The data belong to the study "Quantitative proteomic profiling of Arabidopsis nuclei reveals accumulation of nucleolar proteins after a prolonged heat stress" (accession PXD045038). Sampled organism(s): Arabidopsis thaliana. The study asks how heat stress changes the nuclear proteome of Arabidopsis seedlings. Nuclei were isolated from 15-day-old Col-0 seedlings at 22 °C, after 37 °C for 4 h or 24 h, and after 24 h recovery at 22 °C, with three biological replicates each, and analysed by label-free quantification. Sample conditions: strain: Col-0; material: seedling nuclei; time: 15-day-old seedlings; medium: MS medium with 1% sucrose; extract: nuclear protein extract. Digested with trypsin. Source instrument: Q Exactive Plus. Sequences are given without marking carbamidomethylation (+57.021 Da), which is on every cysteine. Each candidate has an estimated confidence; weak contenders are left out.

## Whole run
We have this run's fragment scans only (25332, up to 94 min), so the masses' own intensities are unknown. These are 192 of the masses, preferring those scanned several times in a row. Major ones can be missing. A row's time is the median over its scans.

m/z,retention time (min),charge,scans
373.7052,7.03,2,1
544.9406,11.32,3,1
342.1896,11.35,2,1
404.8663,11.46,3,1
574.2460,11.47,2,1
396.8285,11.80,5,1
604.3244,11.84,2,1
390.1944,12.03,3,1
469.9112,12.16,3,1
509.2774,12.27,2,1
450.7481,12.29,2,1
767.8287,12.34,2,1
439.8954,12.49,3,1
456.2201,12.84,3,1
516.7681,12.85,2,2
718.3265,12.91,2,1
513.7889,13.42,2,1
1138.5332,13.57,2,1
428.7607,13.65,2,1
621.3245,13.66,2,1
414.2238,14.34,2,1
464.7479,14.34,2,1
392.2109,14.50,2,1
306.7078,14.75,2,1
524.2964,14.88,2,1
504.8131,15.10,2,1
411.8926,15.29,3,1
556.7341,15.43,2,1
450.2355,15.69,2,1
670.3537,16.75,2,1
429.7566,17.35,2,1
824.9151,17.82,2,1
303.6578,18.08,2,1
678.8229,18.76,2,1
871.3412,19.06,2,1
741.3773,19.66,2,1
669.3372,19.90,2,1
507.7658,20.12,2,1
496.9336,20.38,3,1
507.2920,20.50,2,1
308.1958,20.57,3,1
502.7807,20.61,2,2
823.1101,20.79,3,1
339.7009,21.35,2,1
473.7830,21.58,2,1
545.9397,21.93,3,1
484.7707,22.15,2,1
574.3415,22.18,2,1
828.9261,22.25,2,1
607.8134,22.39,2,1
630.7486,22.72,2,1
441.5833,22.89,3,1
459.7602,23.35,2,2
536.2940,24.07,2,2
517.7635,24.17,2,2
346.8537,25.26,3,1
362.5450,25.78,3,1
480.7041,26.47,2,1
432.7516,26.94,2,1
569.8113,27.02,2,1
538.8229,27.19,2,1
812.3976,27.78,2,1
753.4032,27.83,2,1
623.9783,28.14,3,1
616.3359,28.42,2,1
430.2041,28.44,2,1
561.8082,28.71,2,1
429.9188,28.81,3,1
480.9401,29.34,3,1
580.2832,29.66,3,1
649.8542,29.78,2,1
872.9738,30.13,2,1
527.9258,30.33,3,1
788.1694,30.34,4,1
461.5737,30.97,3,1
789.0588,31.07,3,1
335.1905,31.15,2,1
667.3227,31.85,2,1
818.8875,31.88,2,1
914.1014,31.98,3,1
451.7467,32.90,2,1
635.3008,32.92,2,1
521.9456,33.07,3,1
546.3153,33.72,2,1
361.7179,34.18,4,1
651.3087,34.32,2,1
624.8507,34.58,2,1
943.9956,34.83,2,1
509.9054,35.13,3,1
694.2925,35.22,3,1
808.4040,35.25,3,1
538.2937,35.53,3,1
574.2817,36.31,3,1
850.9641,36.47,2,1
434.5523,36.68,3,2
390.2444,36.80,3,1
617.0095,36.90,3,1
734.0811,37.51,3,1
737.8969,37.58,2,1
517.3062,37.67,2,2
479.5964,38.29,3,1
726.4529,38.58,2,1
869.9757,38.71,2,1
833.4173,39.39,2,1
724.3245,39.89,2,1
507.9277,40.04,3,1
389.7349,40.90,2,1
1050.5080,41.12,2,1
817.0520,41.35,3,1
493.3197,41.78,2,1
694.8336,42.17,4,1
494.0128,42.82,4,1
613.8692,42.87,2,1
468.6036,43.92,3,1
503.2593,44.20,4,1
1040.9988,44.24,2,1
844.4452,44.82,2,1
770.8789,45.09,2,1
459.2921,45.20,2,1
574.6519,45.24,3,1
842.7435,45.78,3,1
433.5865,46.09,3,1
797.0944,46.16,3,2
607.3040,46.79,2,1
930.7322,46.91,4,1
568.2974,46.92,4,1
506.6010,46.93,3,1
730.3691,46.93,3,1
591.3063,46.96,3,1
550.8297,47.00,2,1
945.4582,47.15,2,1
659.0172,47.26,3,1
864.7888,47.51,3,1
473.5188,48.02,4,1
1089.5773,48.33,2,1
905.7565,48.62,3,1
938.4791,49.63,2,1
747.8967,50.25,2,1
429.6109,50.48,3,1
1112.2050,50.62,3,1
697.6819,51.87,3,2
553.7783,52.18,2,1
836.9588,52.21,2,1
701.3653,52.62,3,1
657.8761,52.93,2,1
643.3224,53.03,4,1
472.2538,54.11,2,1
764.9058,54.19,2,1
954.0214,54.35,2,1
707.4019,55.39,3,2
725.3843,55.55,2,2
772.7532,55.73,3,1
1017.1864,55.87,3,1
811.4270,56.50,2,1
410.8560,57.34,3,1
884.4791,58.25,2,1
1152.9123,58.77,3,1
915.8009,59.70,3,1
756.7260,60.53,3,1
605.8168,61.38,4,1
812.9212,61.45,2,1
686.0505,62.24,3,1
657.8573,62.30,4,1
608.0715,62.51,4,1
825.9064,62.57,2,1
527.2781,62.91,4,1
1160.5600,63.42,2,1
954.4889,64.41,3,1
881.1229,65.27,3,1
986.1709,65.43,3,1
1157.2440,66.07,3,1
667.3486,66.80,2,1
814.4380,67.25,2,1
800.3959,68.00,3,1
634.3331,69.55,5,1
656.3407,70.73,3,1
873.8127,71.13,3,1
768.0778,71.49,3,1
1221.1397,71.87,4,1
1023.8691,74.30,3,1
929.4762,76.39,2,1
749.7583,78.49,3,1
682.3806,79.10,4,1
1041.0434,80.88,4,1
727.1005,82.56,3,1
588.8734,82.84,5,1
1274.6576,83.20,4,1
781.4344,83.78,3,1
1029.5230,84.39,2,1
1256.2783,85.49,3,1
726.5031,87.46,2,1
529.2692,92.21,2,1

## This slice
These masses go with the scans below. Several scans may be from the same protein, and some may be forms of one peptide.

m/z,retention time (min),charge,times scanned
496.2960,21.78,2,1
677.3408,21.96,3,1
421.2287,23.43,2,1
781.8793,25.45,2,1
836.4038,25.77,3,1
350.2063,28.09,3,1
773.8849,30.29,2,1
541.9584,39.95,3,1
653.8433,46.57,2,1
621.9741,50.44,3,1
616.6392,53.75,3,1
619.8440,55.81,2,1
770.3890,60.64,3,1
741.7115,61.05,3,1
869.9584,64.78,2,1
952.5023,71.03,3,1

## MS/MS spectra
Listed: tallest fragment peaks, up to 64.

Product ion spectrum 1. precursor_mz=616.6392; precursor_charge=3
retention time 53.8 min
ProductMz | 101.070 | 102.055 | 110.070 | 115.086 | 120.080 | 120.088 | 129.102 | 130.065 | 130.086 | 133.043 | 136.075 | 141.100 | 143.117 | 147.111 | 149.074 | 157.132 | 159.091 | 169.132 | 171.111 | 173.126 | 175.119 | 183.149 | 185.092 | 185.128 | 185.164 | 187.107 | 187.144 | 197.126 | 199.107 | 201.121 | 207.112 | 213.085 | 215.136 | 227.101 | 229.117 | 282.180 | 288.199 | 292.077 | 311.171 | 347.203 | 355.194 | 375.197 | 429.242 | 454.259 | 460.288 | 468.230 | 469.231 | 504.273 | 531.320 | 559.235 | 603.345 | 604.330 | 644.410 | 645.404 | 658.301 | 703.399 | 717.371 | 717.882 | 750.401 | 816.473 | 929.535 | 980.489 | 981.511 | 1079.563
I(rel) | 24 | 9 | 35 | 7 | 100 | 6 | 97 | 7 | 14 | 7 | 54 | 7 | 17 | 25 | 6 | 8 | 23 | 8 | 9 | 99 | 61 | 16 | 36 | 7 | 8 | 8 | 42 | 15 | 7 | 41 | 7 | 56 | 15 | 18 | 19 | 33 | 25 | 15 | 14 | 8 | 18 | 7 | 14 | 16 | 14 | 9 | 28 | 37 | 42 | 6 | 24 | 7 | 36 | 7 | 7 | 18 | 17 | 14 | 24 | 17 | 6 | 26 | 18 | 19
Peak identities: y1 = 175.119, y3 = 347.203, y4 = 460.288, y5 = 531.320, y6 = 644.410, b2 = 292.077, b5 = 559.235, b6 = 658.301, imm(C(cam)) = 133.043
Peptide call: MCPGIVSCADILAITAR [fairly confident]
Protein: Peroxidase 67 (PER67, Q9LVL2)

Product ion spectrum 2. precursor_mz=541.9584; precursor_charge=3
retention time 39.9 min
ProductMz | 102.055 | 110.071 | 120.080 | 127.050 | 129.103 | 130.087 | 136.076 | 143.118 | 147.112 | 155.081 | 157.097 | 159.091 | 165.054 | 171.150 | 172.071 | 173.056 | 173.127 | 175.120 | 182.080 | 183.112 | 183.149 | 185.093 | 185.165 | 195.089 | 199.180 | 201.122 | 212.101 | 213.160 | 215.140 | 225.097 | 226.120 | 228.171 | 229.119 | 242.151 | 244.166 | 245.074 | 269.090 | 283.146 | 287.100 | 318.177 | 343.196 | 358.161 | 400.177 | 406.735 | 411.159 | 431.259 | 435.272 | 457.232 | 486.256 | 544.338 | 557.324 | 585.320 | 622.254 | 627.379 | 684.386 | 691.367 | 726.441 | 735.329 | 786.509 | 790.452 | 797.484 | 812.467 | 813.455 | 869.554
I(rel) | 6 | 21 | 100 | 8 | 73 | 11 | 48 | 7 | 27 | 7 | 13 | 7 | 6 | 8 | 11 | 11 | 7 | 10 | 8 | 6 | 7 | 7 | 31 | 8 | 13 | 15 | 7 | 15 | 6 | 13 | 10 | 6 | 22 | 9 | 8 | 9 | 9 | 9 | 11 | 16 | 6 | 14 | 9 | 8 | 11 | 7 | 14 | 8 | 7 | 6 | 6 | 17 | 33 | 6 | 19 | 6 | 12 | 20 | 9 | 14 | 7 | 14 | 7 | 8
Peak identities: y1 = 147.112, y3 = 318.177, y4 = 431.259, y5 = 544.338, y6 = 691.367, y7 = 790.452, b2 = 195.089, b4 = 411.159, b6 = 622.254, b7 = 735.329, y1-H2O = 129.103, y1-NH3 = 130.087, y6-CH4SO = 627.379, y7-CH4SO = 726.441, imm(H) = 110.071
Peptide call: GHTDPNIVVM(+15.99)LIGNK [confident]
Protein: Ras-related protein RABA1a (RABA1A, P28185)

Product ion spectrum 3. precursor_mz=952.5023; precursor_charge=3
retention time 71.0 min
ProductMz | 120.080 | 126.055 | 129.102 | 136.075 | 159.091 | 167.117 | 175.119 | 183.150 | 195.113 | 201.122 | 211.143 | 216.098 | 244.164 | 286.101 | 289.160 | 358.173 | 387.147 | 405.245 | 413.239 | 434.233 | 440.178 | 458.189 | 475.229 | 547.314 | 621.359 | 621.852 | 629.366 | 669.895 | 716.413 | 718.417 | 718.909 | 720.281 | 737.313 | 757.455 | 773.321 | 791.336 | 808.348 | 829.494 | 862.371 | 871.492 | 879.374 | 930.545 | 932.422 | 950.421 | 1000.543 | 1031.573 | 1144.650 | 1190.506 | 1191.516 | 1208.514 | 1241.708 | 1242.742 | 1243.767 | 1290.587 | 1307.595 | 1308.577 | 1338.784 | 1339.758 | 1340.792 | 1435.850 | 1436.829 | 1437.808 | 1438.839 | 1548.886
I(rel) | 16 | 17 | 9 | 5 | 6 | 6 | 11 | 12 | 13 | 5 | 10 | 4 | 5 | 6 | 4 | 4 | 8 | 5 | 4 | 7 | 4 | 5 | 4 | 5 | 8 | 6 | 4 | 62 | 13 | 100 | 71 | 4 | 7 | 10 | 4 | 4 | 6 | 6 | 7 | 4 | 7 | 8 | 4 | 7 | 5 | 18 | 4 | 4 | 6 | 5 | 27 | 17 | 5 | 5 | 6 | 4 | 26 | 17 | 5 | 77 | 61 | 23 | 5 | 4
Peak identities: y1 = 175.119, y2 = 289.160, y5 = 629.366, y6 = 716.413, y7 = 829.494, y8 = 930.545, y9 = 1031.573, y10 = 1144.650, y11 = 1241.708, y11(2+) = 621.359, y12 = 1338.784, y12(2+) = 669.895, y13 = 1435.850, y13(2+) = 718.417, y14 = 1548.886, b7 = 737.313, b8 = 808.348, b9 = 879.374, b10 = 950.421, b13 = 1208.514, b14 = 1307.595, b3-H2O = 286.101, b4-H2O = 387.147, b5-H2O = 458.189, b7-NH3 = 720.281, b8-NH3 = 791.336, b9-NH3 = 862.371, b10-H2O = 932.422, b13-H2O = 1190.506, int(PP-CO) = 167.117, int(IP-CO) = 183.150, int(PP) = 195.113, int(LS) = 201.122, int(IP) = 211.143, int(NSGV) = 358.173, int(PITT) = 413.239, imm(F) = 120.080, b13-H2O 13C = 1191.516
Peptide call: DSTTANFAAANSGVIPPPITTLSNLINR [confident]
Protein: Peroxidase 67 (PER67, Q9LVL2)

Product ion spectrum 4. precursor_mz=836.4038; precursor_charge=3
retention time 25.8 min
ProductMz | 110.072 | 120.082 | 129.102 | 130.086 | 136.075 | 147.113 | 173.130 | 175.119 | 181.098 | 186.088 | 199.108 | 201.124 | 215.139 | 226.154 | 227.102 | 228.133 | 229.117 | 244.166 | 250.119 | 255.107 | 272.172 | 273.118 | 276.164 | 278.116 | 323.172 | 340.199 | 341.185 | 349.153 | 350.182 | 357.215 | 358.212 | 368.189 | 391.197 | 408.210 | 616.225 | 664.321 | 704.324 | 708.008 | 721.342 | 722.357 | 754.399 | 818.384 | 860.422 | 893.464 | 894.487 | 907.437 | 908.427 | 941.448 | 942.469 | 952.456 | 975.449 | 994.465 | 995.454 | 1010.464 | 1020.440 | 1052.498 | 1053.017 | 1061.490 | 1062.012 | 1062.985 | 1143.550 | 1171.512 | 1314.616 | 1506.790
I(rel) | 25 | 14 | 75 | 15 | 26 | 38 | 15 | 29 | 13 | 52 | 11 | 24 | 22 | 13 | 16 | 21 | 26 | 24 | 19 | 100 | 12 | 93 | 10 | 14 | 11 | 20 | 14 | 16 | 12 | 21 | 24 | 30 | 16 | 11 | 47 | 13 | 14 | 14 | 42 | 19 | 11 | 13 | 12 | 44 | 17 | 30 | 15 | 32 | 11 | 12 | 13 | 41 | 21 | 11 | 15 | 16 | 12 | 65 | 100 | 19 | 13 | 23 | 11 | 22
Peak identities: y1 = 147.113, y4 = 408.210, y8 = 893.464, y14 = 1506.790, y21(2+) = 1061.490, b2 = 186.088, b3 = 273.118, y1-H2O = 129.102, y1-NH3 = 130.086, y16-NH3(2+) = 860.422, y19-H2O(2+) = 975.449, y21-H2O(2+) = 1052.498, b3-H2O = 255.107, b4-H2O = 368.189, int(PIF) = 358.212, imm(F) = 120.082
Peptide call: ANSLPGSGSDDPTEASKPIFQSSSK [fairly confident]
Protein: Mediator of RNA polymerase II transcription subunit 27 (MED27, Q8RWM3)

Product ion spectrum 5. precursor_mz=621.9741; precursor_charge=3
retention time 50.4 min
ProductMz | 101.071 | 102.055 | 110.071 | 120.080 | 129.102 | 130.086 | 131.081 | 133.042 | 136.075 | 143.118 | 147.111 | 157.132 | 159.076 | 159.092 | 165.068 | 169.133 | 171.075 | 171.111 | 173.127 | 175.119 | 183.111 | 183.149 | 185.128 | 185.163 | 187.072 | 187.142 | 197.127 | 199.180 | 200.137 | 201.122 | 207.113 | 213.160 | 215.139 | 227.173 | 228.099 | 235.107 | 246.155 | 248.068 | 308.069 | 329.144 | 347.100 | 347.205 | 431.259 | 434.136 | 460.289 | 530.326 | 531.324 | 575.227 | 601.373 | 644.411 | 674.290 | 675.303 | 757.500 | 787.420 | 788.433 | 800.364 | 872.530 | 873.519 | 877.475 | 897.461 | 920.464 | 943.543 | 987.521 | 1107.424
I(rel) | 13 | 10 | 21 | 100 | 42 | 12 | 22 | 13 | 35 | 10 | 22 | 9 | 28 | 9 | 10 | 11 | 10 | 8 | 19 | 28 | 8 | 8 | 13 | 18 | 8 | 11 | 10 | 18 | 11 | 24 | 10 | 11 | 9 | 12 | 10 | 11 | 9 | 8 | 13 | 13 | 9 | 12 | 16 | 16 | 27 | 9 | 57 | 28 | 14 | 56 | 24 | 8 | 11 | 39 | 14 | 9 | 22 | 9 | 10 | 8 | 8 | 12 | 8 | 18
Relative to scan 1, the neutral mass is about 16.00 Da heavier. Shared peaks include scan 1's y1, y3, y4, y5 and y6. Shifted by that mass: that scan's b5 to 575.227, b6 to 674.290.
Peak identities: y1 = 175.119, y2 = 246.155, y3 = 347.205, y4 = 460.289, y5 = 531.324, y6 = 644.411, y7 = 757.500, y8 = 872.530, y9 = 943.543, b2 = 308.069, b5 = 575.227, b6 = 674.290, b10 = 1107.424, int(CAD) = 347.100, int(SCAD) = 434.136, imm(C(cam)) = 133.042
Peptide call: M(+15.99)CPGIVSCADILAITAR [confident]
Protein: Peroxidase 67 (PER67, Q9LVL2)

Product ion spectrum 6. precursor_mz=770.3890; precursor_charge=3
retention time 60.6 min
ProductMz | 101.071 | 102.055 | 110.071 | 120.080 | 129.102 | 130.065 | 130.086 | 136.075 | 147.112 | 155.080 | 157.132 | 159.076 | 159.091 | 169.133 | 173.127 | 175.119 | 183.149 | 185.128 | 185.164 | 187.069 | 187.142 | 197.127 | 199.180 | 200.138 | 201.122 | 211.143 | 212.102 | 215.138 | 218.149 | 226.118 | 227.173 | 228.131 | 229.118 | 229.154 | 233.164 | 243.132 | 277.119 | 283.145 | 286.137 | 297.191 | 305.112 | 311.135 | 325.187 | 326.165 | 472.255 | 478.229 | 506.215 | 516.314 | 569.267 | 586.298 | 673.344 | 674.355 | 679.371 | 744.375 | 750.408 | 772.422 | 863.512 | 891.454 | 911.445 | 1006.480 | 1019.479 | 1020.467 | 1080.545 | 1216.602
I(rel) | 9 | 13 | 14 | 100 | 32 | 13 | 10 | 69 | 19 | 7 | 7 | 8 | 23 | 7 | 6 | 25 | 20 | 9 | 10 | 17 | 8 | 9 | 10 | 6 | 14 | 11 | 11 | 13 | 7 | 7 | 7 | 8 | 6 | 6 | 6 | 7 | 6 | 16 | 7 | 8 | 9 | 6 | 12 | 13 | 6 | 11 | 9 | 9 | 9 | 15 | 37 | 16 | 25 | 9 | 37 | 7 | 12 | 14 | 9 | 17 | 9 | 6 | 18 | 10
Peak identities: y1 = 175.119, y4 = 516.314, y5 = 679.371, y6 = 750.408, y7 = 863.512, y9 = 1080.545, y12(2+) = 674.355, b2 = 311.135, b8 = 1019.479, a2 = 283.145, int(GP) = 155.080, int(LA-CO) = 157.132, int(TG) = 159.076, int(PI-CO) = 183.149, int(LA) = 185.128, int(PI) = 211.143, int(IE-CO) = 215.138, int(IE) = 243.132, int(GPIG) = 325.187, imm(E) = 102.055, imm(H) = 110.071, imm(F) = 120.080, imm(Y) = 136.075, imm(W) = 159.091
Peptide call: YFWIHNTGPIGCLAYVIER [confident]
Protein: Alpha-L-fucosidase 3 (FXG1, Q9FXE5)

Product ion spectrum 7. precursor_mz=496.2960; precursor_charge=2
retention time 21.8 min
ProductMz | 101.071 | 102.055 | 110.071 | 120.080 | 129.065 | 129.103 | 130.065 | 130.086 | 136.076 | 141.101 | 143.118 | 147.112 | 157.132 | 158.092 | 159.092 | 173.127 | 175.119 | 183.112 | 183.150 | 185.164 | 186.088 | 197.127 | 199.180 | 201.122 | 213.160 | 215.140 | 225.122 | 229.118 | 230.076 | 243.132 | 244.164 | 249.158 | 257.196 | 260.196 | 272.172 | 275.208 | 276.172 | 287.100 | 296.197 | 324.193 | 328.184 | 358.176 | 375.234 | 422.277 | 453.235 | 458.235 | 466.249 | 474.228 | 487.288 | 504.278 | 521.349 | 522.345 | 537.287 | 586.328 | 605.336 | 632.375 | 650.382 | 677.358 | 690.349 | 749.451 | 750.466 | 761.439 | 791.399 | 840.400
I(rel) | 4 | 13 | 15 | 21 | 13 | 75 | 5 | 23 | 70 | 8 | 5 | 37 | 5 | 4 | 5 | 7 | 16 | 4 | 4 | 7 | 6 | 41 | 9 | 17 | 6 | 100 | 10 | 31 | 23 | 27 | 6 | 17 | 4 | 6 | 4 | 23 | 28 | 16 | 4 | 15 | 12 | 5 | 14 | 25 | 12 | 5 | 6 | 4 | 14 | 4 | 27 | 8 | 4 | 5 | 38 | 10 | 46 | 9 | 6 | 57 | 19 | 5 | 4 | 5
Peak identities: y1 = 147.112, y2 = 275.208, y3 = 422.277, y4 = 521.349, y5 = 650.382, y6 = 749.451, y6(2+) = 375.234, b2 = 243.132, y1-H2O = 129.103, y1-NH3 = 130.086, y2-H2O = 257.196, y5-H2O = 632.375, b2-H2O = 225.122, b3-H2O = 324.193, b4-H2O = 453.235, a1 = 102.055, a2 = 215.140, parent-H2O(2+) = 487.288, int(IV-CO) = 185.164, int(VE-CO) = 201.122, int(IV) = 213.160, int(VE) = 229.118, int(FK) = 276.172, int(VEV) = 328.184, int(EVFK) = 504.278, imm(F) = 120.080
Peptide call: EIVEVFKK [confident]
Protein: Glutathione S-transferase L3 (GSTL3, Q9LZ06)

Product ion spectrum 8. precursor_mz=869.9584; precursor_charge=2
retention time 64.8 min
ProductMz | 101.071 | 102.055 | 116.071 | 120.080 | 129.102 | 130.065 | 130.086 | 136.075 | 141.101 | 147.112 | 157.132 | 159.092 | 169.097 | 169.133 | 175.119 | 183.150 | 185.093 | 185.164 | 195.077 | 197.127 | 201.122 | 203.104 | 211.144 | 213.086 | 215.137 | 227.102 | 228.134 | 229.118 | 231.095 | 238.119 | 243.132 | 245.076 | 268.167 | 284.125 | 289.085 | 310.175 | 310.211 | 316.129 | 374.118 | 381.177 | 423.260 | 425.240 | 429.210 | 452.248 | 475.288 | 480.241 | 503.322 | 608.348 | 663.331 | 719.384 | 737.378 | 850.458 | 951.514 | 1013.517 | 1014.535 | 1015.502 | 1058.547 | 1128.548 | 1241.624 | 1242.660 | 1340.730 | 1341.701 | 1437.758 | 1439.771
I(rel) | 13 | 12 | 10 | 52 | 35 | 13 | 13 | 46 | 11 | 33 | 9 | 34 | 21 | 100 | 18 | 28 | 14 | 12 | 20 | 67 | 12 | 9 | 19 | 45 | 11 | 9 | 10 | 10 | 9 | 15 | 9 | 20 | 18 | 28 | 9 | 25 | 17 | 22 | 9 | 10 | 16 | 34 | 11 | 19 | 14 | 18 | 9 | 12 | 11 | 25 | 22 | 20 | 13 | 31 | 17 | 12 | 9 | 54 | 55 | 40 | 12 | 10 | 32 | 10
Peak identities: y1 = 147.112, y2 = 310.175, y3 = 423.260, y5 = 608.348, y6 = 737.378, y7 = 850.458, y8 = 1013.517, y9 = 1128.548, y10 = 1241.624, y11 = 1340.730, y12 = 1437.758, y12(2+) = 719.384, b2 = 231.095, y1-H2O = 129.102, y1-NH3 = 130.086, b2-H2O = 213.086, b3-H2O = 284.125, b4-H2O = 381.177, b5-H2O = 480.241, a1 = 102.055, a2 = 203.104, int(PVL) = 310.211, int(PVLD) = 425.240, imm(Y) = 136.075
Peptide call: ETAPVLDYLENALYK [fairly confident]
Protein: Glutathione S-transferase L3 (GSTL3, Q9LZ06)

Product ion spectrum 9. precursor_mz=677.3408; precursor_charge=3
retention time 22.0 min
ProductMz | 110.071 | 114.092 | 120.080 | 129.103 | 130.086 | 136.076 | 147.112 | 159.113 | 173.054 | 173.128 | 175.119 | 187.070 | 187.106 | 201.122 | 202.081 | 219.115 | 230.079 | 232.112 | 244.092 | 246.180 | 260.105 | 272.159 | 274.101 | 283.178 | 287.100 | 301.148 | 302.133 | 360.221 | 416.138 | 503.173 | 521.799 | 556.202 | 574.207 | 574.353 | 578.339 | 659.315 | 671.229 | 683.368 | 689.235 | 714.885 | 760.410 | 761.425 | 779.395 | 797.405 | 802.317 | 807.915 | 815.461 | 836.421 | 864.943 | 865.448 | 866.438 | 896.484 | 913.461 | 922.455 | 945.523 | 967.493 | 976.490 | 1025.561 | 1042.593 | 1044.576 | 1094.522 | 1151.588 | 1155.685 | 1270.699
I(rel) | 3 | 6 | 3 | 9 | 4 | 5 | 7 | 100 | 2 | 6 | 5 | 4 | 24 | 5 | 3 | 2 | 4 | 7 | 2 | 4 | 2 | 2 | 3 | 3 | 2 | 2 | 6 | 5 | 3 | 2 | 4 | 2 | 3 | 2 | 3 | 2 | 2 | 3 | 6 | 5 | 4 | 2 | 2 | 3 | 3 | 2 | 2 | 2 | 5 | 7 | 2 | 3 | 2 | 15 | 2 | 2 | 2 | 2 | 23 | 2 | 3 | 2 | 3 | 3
Peak identities: y1 = 147.112, y2 = 246.180, y3 = 360.221, y5 = 574.353, y7 = 760.410, y9 = 945.523, y10 = 1042.593, y10(2+) = 521.799, y11 = 1155.685, y11(2+) = 578.339, y12 = 1270.699, y14(2+) = 714.885, y15(2+) = 779.395, y16(2+) = 807.915, y17(2+) = 836.421, y18(2+) = 864.943, y19(2+) = 922.455, b2 = 187.106, b3 = 302.133, y1-H2O = 129.103, y1-NH3 = 130.086, y10-NH3 = 1025.561, y19-H2O(2+) = 913.461, a2 = 159.113, int(DG) = 173.054, int(GE) = 187.070, int(GGE) = 244.092, int(GES) = 274.101, int(PGK) = 283.178, y18(2+) 13C = 865.448
Peptide call: SVDGGGESADLPGKGETINVK [confident]
Protein: Ras-related protein RABA1a (RABA1A, P28185)

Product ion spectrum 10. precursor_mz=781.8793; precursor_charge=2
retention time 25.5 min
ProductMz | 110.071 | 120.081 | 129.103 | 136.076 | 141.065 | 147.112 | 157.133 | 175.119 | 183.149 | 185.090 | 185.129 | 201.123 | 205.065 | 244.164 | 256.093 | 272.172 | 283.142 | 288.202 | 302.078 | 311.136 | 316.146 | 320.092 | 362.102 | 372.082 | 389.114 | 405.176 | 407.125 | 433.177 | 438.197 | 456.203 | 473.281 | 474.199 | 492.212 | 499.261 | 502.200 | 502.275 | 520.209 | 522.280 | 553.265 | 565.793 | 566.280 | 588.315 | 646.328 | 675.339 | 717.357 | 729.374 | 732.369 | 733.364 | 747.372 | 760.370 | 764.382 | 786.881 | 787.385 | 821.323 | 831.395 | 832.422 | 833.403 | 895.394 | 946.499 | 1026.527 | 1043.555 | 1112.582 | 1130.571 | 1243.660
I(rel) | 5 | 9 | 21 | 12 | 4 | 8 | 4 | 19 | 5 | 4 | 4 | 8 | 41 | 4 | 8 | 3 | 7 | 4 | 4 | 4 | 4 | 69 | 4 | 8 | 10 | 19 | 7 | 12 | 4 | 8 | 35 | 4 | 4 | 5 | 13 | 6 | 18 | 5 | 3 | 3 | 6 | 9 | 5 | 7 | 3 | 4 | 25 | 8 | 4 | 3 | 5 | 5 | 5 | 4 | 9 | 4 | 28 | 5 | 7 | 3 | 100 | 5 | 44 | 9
Peak identities: y1 = 175.119, y2 = 288.202, y4 = 473.281, y5 = 588.315, y6 = 675.339, y7 = 732.369, y8 = 833.403, y9 = 946.499, y10 = 1043.555, y10(2+) = 522.280, y11 = 1130.571, y11(2+) = 565.793, y12 = 1243.660, b2 = 205.065, b3 = 320.092, b4 = 433.177, b5 = 520.209, b8 = 831.395, y10-NH3 = 1026.527, y11-H2O = 1112.582, b2-CH4SO = 141.065, b3-CH4SO = 256.093, b3-H2O = 302.078, b5-H2O = 502.200, b6-CH4SO = 553.265, a5 = 492.212, int(IS) = 201.123
Peptide call: M(+15.99)GDISPLTGSN(+0.98)GQIR [confident]
Protein: Peroxidase 67 (PER67, Q9LVL2) (or a close relative)

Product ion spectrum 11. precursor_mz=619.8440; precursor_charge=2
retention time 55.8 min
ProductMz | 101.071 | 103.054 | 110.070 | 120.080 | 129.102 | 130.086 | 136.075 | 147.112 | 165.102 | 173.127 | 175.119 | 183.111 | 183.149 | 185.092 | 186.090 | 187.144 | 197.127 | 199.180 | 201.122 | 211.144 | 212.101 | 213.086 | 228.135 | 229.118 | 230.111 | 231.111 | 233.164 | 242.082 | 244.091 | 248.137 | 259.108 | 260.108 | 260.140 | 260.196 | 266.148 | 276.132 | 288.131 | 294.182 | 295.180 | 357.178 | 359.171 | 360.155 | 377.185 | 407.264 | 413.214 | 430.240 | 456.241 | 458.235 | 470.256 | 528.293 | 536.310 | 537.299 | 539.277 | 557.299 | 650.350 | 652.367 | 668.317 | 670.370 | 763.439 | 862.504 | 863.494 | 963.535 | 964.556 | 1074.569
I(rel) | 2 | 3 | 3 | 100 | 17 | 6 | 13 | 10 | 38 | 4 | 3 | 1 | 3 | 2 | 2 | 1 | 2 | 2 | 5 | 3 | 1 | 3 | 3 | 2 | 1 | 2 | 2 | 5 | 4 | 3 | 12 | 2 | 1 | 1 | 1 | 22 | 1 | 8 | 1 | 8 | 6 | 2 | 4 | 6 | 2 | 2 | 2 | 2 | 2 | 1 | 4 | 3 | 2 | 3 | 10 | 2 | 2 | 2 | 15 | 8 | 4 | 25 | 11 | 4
Peak identities: y1 = 147.112, y2 = 294.182, y3 = 407.264, y4 = 536.310, y5 = 650.350, y6 = 763.439, y7 = 862.504, y8 = 963.535, b2 = 276.132, b3 = 377.185, y1-H2O = 129.102, y1-NH3 = 130.086, y9-H2O(2+) = 537.299, b2-NH3 = 259.108, b3-H2O = 359.171, b3-NH3 = 360.155, b4-H2O = 458.235, b9-H2O = 1074.569, a2 = 248.137, int(TV-CO) = 173.127, int(TV-H2O) = 183.111, int(TV) = 201.122, int(QT-H2O) = 212.101, int(LN) = 228.135, int(QT) = 230.111, int(NE) = 244.091, int(LNE) = 357.178, imm(Q) = 101.071, imm(F) = 120.080
Peptide call: FQTVLNELFK [confident]
Protein: Glutathione S-transferase L3 (GSTL3, Q9LZ06)

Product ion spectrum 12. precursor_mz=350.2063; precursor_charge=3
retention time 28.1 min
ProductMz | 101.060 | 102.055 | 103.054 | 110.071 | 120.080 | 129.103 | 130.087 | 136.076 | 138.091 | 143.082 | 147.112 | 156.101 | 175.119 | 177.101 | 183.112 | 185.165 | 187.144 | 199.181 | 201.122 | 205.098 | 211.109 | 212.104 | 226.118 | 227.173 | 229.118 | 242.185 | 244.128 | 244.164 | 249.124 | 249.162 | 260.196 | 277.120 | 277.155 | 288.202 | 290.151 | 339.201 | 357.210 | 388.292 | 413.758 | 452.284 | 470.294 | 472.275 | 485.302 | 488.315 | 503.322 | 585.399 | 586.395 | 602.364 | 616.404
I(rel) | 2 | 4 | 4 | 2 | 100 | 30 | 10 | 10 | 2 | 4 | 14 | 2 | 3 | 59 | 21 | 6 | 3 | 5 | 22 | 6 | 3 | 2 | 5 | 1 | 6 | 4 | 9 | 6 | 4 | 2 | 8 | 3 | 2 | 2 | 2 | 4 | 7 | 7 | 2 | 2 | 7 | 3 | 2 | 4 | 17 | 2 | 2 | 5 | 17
Peak identities: y1 = 147.112, y2 = 260.196, y3 = 388.292, y4 = 503.322, y5 = 616.404, b2 = 205.098, y1-H2O = 129.103, y1-NH3 = 130.087, y2-H2O = 242.185, y4-H2O = 485.302, y7-H2O(2+) = 413.758, a2 = 177.101, int(EV-CO) = 201.122, int(EV-H2O) = 211.109, int(EV) = 229.118, int(DK) = 244.128, int(FE-CO) = 249.124, int(FE) = 277.120, imm(E) = 102.055, imm(F) = 120.080
Peptide call: GFEVIDKIK [confident]
Protein: Peroxidase 67 (PER67, Q9LVL2)

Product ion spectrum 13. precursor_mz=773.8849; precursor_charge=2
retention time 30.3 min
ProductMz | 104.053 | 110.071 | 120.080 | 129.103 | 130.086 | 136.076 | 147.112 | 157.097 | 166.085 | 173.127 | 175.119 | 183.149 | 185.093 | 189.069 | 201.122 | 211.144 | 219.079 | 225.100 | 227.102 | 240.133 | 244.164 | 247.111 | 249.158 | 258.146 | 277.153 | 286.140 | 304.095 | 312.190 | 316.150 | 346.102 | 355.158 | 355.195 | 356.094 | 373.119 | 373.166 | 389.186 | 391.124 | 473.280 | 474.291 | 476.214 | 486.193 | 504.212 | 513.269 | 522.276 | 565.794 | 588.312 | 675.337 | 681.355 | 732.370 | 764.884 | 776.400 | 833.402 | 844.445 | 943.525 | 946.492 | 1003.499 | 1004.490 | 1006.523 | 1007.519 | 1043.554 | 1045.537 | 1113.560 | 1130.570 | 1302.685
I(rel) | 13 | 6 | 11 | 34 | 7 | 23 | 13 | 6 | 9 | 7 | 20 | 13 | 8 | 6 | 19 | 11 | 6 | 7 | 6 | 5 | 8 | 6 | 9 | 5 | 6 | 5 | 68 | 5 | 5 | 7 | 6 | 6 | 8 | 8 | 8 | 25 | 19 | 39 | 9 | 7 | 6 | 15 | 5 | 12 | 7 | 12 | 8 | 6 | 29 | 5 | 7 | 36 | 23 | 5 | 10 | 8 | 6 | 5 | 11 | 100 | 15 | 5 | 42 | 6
Against scan 10, this peptide measures about 15.99 Da lighter. The peaks in common include that scan's y6, y7, y8, y9, y10, y10(2+), y11 and y11(2+). Shifted by that mass: scan 10's b2 to 189.069, b3 to 304.095, b5 to 504.212.
Peak identities: y1 = 175.119, y4 = 473.280, y5 = 588.312, y6 = 675.337, y7 = 732.370, y8 = 833.402, y9 = 946.492, y10 = 1043.554, y10(2+) = 522.276, y11 = 1130.570, y11(2+) = 565.794, b2 = 189.069, b3 = 304.095, b5 = 504.212, y10-H2O(2+) = 513.269, y11-NH3 = 1113.560, b5-H2O = 486.193, a5 = 476.214, parent-H2O(2+) = 764.884, int(SP-CO) = 157.097, int(IS-CO) = 173.127, int(PL-CO) = 183.149, int(SP) = 185.093, int(IS) = 201.122, int(PL) = 211.144, int(GDI) = 286.140, int(PLT) = 312.190, int(DIS) = 316.150, imm(M) = 104.053
Peptide call: MGDISPLTGSN(+0.98)GQIR [confident]
Protein: Peroxidase 67 (PER67, Q9LVL2) (or a close relative)

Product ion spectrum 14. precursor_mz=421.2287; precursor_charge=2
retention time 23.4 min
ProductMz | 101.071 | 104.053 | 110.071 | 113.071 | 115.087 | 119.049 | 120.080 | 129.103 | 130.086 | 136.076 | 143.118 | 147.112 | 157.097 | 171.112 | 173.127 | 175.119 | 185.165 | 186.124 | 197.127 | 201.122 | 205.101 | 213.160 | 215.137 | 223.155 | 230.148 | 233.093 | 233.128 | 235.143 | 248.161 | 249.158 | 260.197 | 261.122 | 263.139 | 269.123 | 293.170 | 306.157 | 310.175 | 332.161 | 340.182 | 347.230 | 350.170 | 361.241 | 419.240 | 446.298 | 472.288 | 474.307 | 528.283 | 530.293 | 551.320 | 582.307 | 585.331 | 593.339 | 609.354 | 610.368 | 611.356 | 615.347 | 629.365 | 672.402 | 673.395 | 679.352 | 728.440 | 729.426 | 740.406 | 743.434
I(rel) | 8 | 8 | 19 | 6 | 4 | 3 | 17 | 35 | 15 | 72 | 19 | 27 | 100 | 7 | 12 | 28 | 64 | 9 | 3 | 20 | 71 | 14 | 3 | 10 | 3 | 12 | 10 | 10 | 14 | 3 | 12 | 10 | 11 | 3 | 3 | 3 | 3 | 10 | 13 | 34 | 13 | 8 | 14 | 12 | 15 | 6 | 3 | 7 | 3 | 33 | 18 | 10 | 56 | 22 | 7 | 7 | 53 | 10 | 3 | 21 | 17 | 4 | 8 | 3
Peak identities: y1 = 147.112, y2 = 260.197, y3 = 347.230, y4 = 446.298, y5 = 609.354, y6 = 740.406, b2 = 233.093, y1-H2O = 129.103, y1-NH3 = 130.086, y4-NH3(2+) = 215.137, a2 = 205.101, int(YVS-H2O) = 332.161, int(YVS) = 350.170, imm(M) = 104.053, imm(Y) = 136.076
Peptide call: TMYVSLK [confident]
Protein: Glutathione S-transferase L3 (GSTL3, Q9LZ06)

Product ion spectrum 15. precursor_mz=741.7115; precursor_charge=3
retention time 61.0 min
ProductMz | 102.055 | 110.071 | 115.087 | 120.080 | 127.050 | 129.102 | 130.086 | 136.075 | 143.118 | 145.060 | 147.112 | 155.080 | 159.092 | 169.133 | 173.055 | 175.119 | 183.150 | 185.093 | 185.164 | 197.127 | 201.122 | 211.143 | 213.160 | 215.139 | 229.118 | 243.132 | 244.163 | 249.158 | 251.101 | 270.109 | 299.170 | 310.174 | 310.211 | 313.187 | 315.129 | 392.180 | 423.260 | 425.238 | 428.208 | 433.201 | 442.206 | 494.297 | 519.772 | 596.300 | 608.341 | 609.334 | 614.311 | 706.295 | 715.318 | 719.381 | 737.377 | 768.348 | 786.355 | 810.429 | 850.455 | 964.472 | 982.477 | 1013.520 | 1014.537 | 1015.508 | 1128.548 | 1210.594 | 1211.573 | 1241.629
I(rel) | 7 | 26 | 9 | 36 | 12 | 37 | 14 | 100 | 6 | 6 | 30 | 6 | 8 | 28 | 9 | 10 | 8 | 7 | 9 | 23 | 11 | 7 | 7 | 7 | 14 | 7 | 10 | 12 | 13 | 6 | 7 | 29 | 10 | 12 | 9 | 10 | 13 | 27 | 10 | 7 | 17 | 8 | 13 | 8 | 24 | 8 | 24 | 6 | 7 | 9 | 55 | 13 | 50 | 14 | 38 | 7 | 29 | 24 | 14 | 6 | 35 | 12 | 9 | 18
Compared with scan 8, this peptide measures about 484.21 Da heavier. The peaks in common include that scan's y3, y5, y6, y7, y8, y9, y10 and y12(2+). Moved by the same mass: scan 8's b2 to 715.318 (b7 here).
Peak identities: y1 = 147.112, y2 = 310.174, y3 = 423.260, y4 = 494.297, y5 = 608.341, y6 = 737.377, y7 = 850.455, y8 = 1013.520, y9 = 1128.548, y10 = 1241.629, y12(2+) = 719.381, b2 = 173.055, b3 = 270.109, b7 = 715.318, b8 = 786.355, b9(2+) = 442.206, b10 = 982.477, b12 = 1210.594, y1-H2O = 129.102, y1-NH3 = 130.086, b8-H2O = 768.348, b9-H2O(2+) = 433.201, b10-H2O = 964.472, a2 = 145.060, int(PV-CO) = 169.133, int(PS) = 185.093, int(VL-CO) = 185.164, int(PV) = 197.127, int(LD-CO) = 201.122, int(VL) = 213.160, int(LE-CO) = 215.139, int(LD) = 229.118, int(LE) = 243.132, int(NAL) = 299.170, int(PVL) = 310.211, int(PSK) = 313.187, int(ENA) = 315.129, int(LDY) = 392.180, int(PVLD) = 425.238, int(DPSK) = 428.208, int(PSKETA) = 614.311, imm(E) = 102.055, imm(Y) = 136.075
Peptide call: GDPSKETAPVLDYLENALYK [confident]
Protein: Glutathione S-transferase L3 (GSTL3, Q9LZ06)

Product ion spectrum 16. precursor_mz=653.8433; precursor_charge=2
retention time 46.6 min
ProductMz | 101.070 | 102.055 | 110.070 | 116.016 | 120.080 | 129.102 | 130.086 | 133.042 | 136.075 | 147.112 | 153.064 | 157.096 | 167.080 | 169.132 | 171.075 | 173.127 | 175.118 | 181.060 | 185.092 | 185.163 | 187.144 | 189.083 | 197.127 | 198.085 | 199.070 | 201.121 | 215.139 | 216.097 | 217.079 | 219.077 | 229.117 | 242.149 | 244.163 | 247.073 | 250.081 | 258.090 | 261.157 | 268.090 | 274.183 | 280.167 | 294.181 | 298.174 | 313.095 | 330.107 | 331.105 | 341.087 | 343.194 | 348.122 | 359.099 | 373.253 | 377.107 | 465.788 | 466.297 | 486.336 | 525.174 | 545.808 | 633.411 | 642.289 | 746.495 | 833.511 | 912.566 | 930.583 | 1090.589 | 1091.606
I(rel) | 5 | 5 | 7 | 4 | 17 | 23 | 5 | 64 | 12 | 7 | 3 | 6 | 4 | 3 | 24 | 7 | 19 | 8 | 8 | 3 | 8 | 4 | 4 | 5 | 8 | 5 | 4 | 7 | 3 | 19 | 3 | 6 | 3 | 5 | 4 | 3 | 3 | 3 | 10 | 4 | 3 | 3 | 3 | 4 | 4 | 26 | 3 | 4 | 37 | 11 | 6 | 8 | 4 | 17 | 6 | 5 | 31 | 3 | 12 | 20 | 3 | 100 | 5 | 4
Peak identities: y1 = 175.118, y2 = 274.183, y3 = 373.253, y4 = 486.336, y5 = 633.411, y6 = 746.495, y7 = 833.511, y8 = 930.583, y8(2+) = 465.788, y9 = 1090.589, y9(2+) = 545.808, b2 = 217.079, b3 = 377.107, y8-H2O = 912.566, b2-H2O = 199.070, b3-H2O = 359.099, a1 = 102.055, a2 = 189.083, int(PS-CO) = 157.096, int(PS-H2O) = 167.080, int(SL-CO) = 173.127, int(PS) = 185.092, int(SL) = 201.121, int(CP) = 258.090, int(LF) = 261.157, int(PSL) = 298.174, imm(F) = 120.080, imm(C(cam)) = 133.042
Peptide call: ESCPSLFLVVR [confident]
Protein: Peroxidase 67 (PER67, Q9LVL2)

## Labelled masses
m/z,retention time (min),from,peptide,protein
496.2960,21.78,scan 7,EIVEVFKK,GSTL3
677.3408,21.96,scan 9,SVDGGGESADLPGKGETINVK,RABA1A
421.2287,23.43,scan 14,TMYVSLK,GSTL3
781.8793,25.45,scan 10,M(+15.99)GDISPLTGSN(+0.98)GQIR,PER67 (or a close relative)
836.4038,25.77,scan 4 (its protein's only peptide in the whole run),ANSLPGSGSDDPTEASKPIFQSSSK,MED27 (rests on one peptide)
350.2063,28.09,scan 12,GFEVIDKIK,PER67
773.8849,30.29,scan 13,MGDISPLTGSN(+0.98)GQIR,PER67 (or a close relative)
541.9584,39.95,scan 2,GHTDPNIVVM(+15.99)LIGNK,RABA1A
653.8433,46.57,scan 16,ESCPSLFLVVR,PER67
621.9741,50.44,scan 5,M(+15.99)CPGIVSCADILAITAR,PER67
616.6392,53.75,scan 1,MCPGIVSCADILAITAR,PER67
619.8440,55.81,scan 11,FQTVLNELFK,GSTL3
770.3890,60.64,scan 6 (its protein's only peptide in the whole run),YFWIHNTGPIGCLAYVIER,FXG1 (rests on one peptide)
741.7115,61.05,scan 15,GDPSKETAPVLDYLENALYK,GSTL3
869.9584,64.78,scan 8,ETAPVLDYLENALYK,GSTL3
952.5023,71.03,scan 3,DSTTANFAAANSGVIPPPITTLSNLINR,PER67

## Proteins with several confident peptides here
- Scans 1, 3, 5, 10, 12, 13 and 16: 5 peptides of Peroxidase 67 (PER67, Q9LVL2). These scans cover residues 28-38, 95-103, 109-125, 144-171 and 295-309 of its 316 residues. 1 of the peptides could also come from a close relative.
- Scans 2 and 9: 2 peptides of Ras-related protein RABA1a (RABA1A, P28185). These scans cover residues 113-127 and 182-202 of its 216 residues.
- Scans 7, 8, 11, 14 and 15: 5 peptides of Glutathione S-transferase L3 (GSTL3, Q9LZ06). These scans cover residues 133-159, 184-193 and 225-232 of its 235 residues.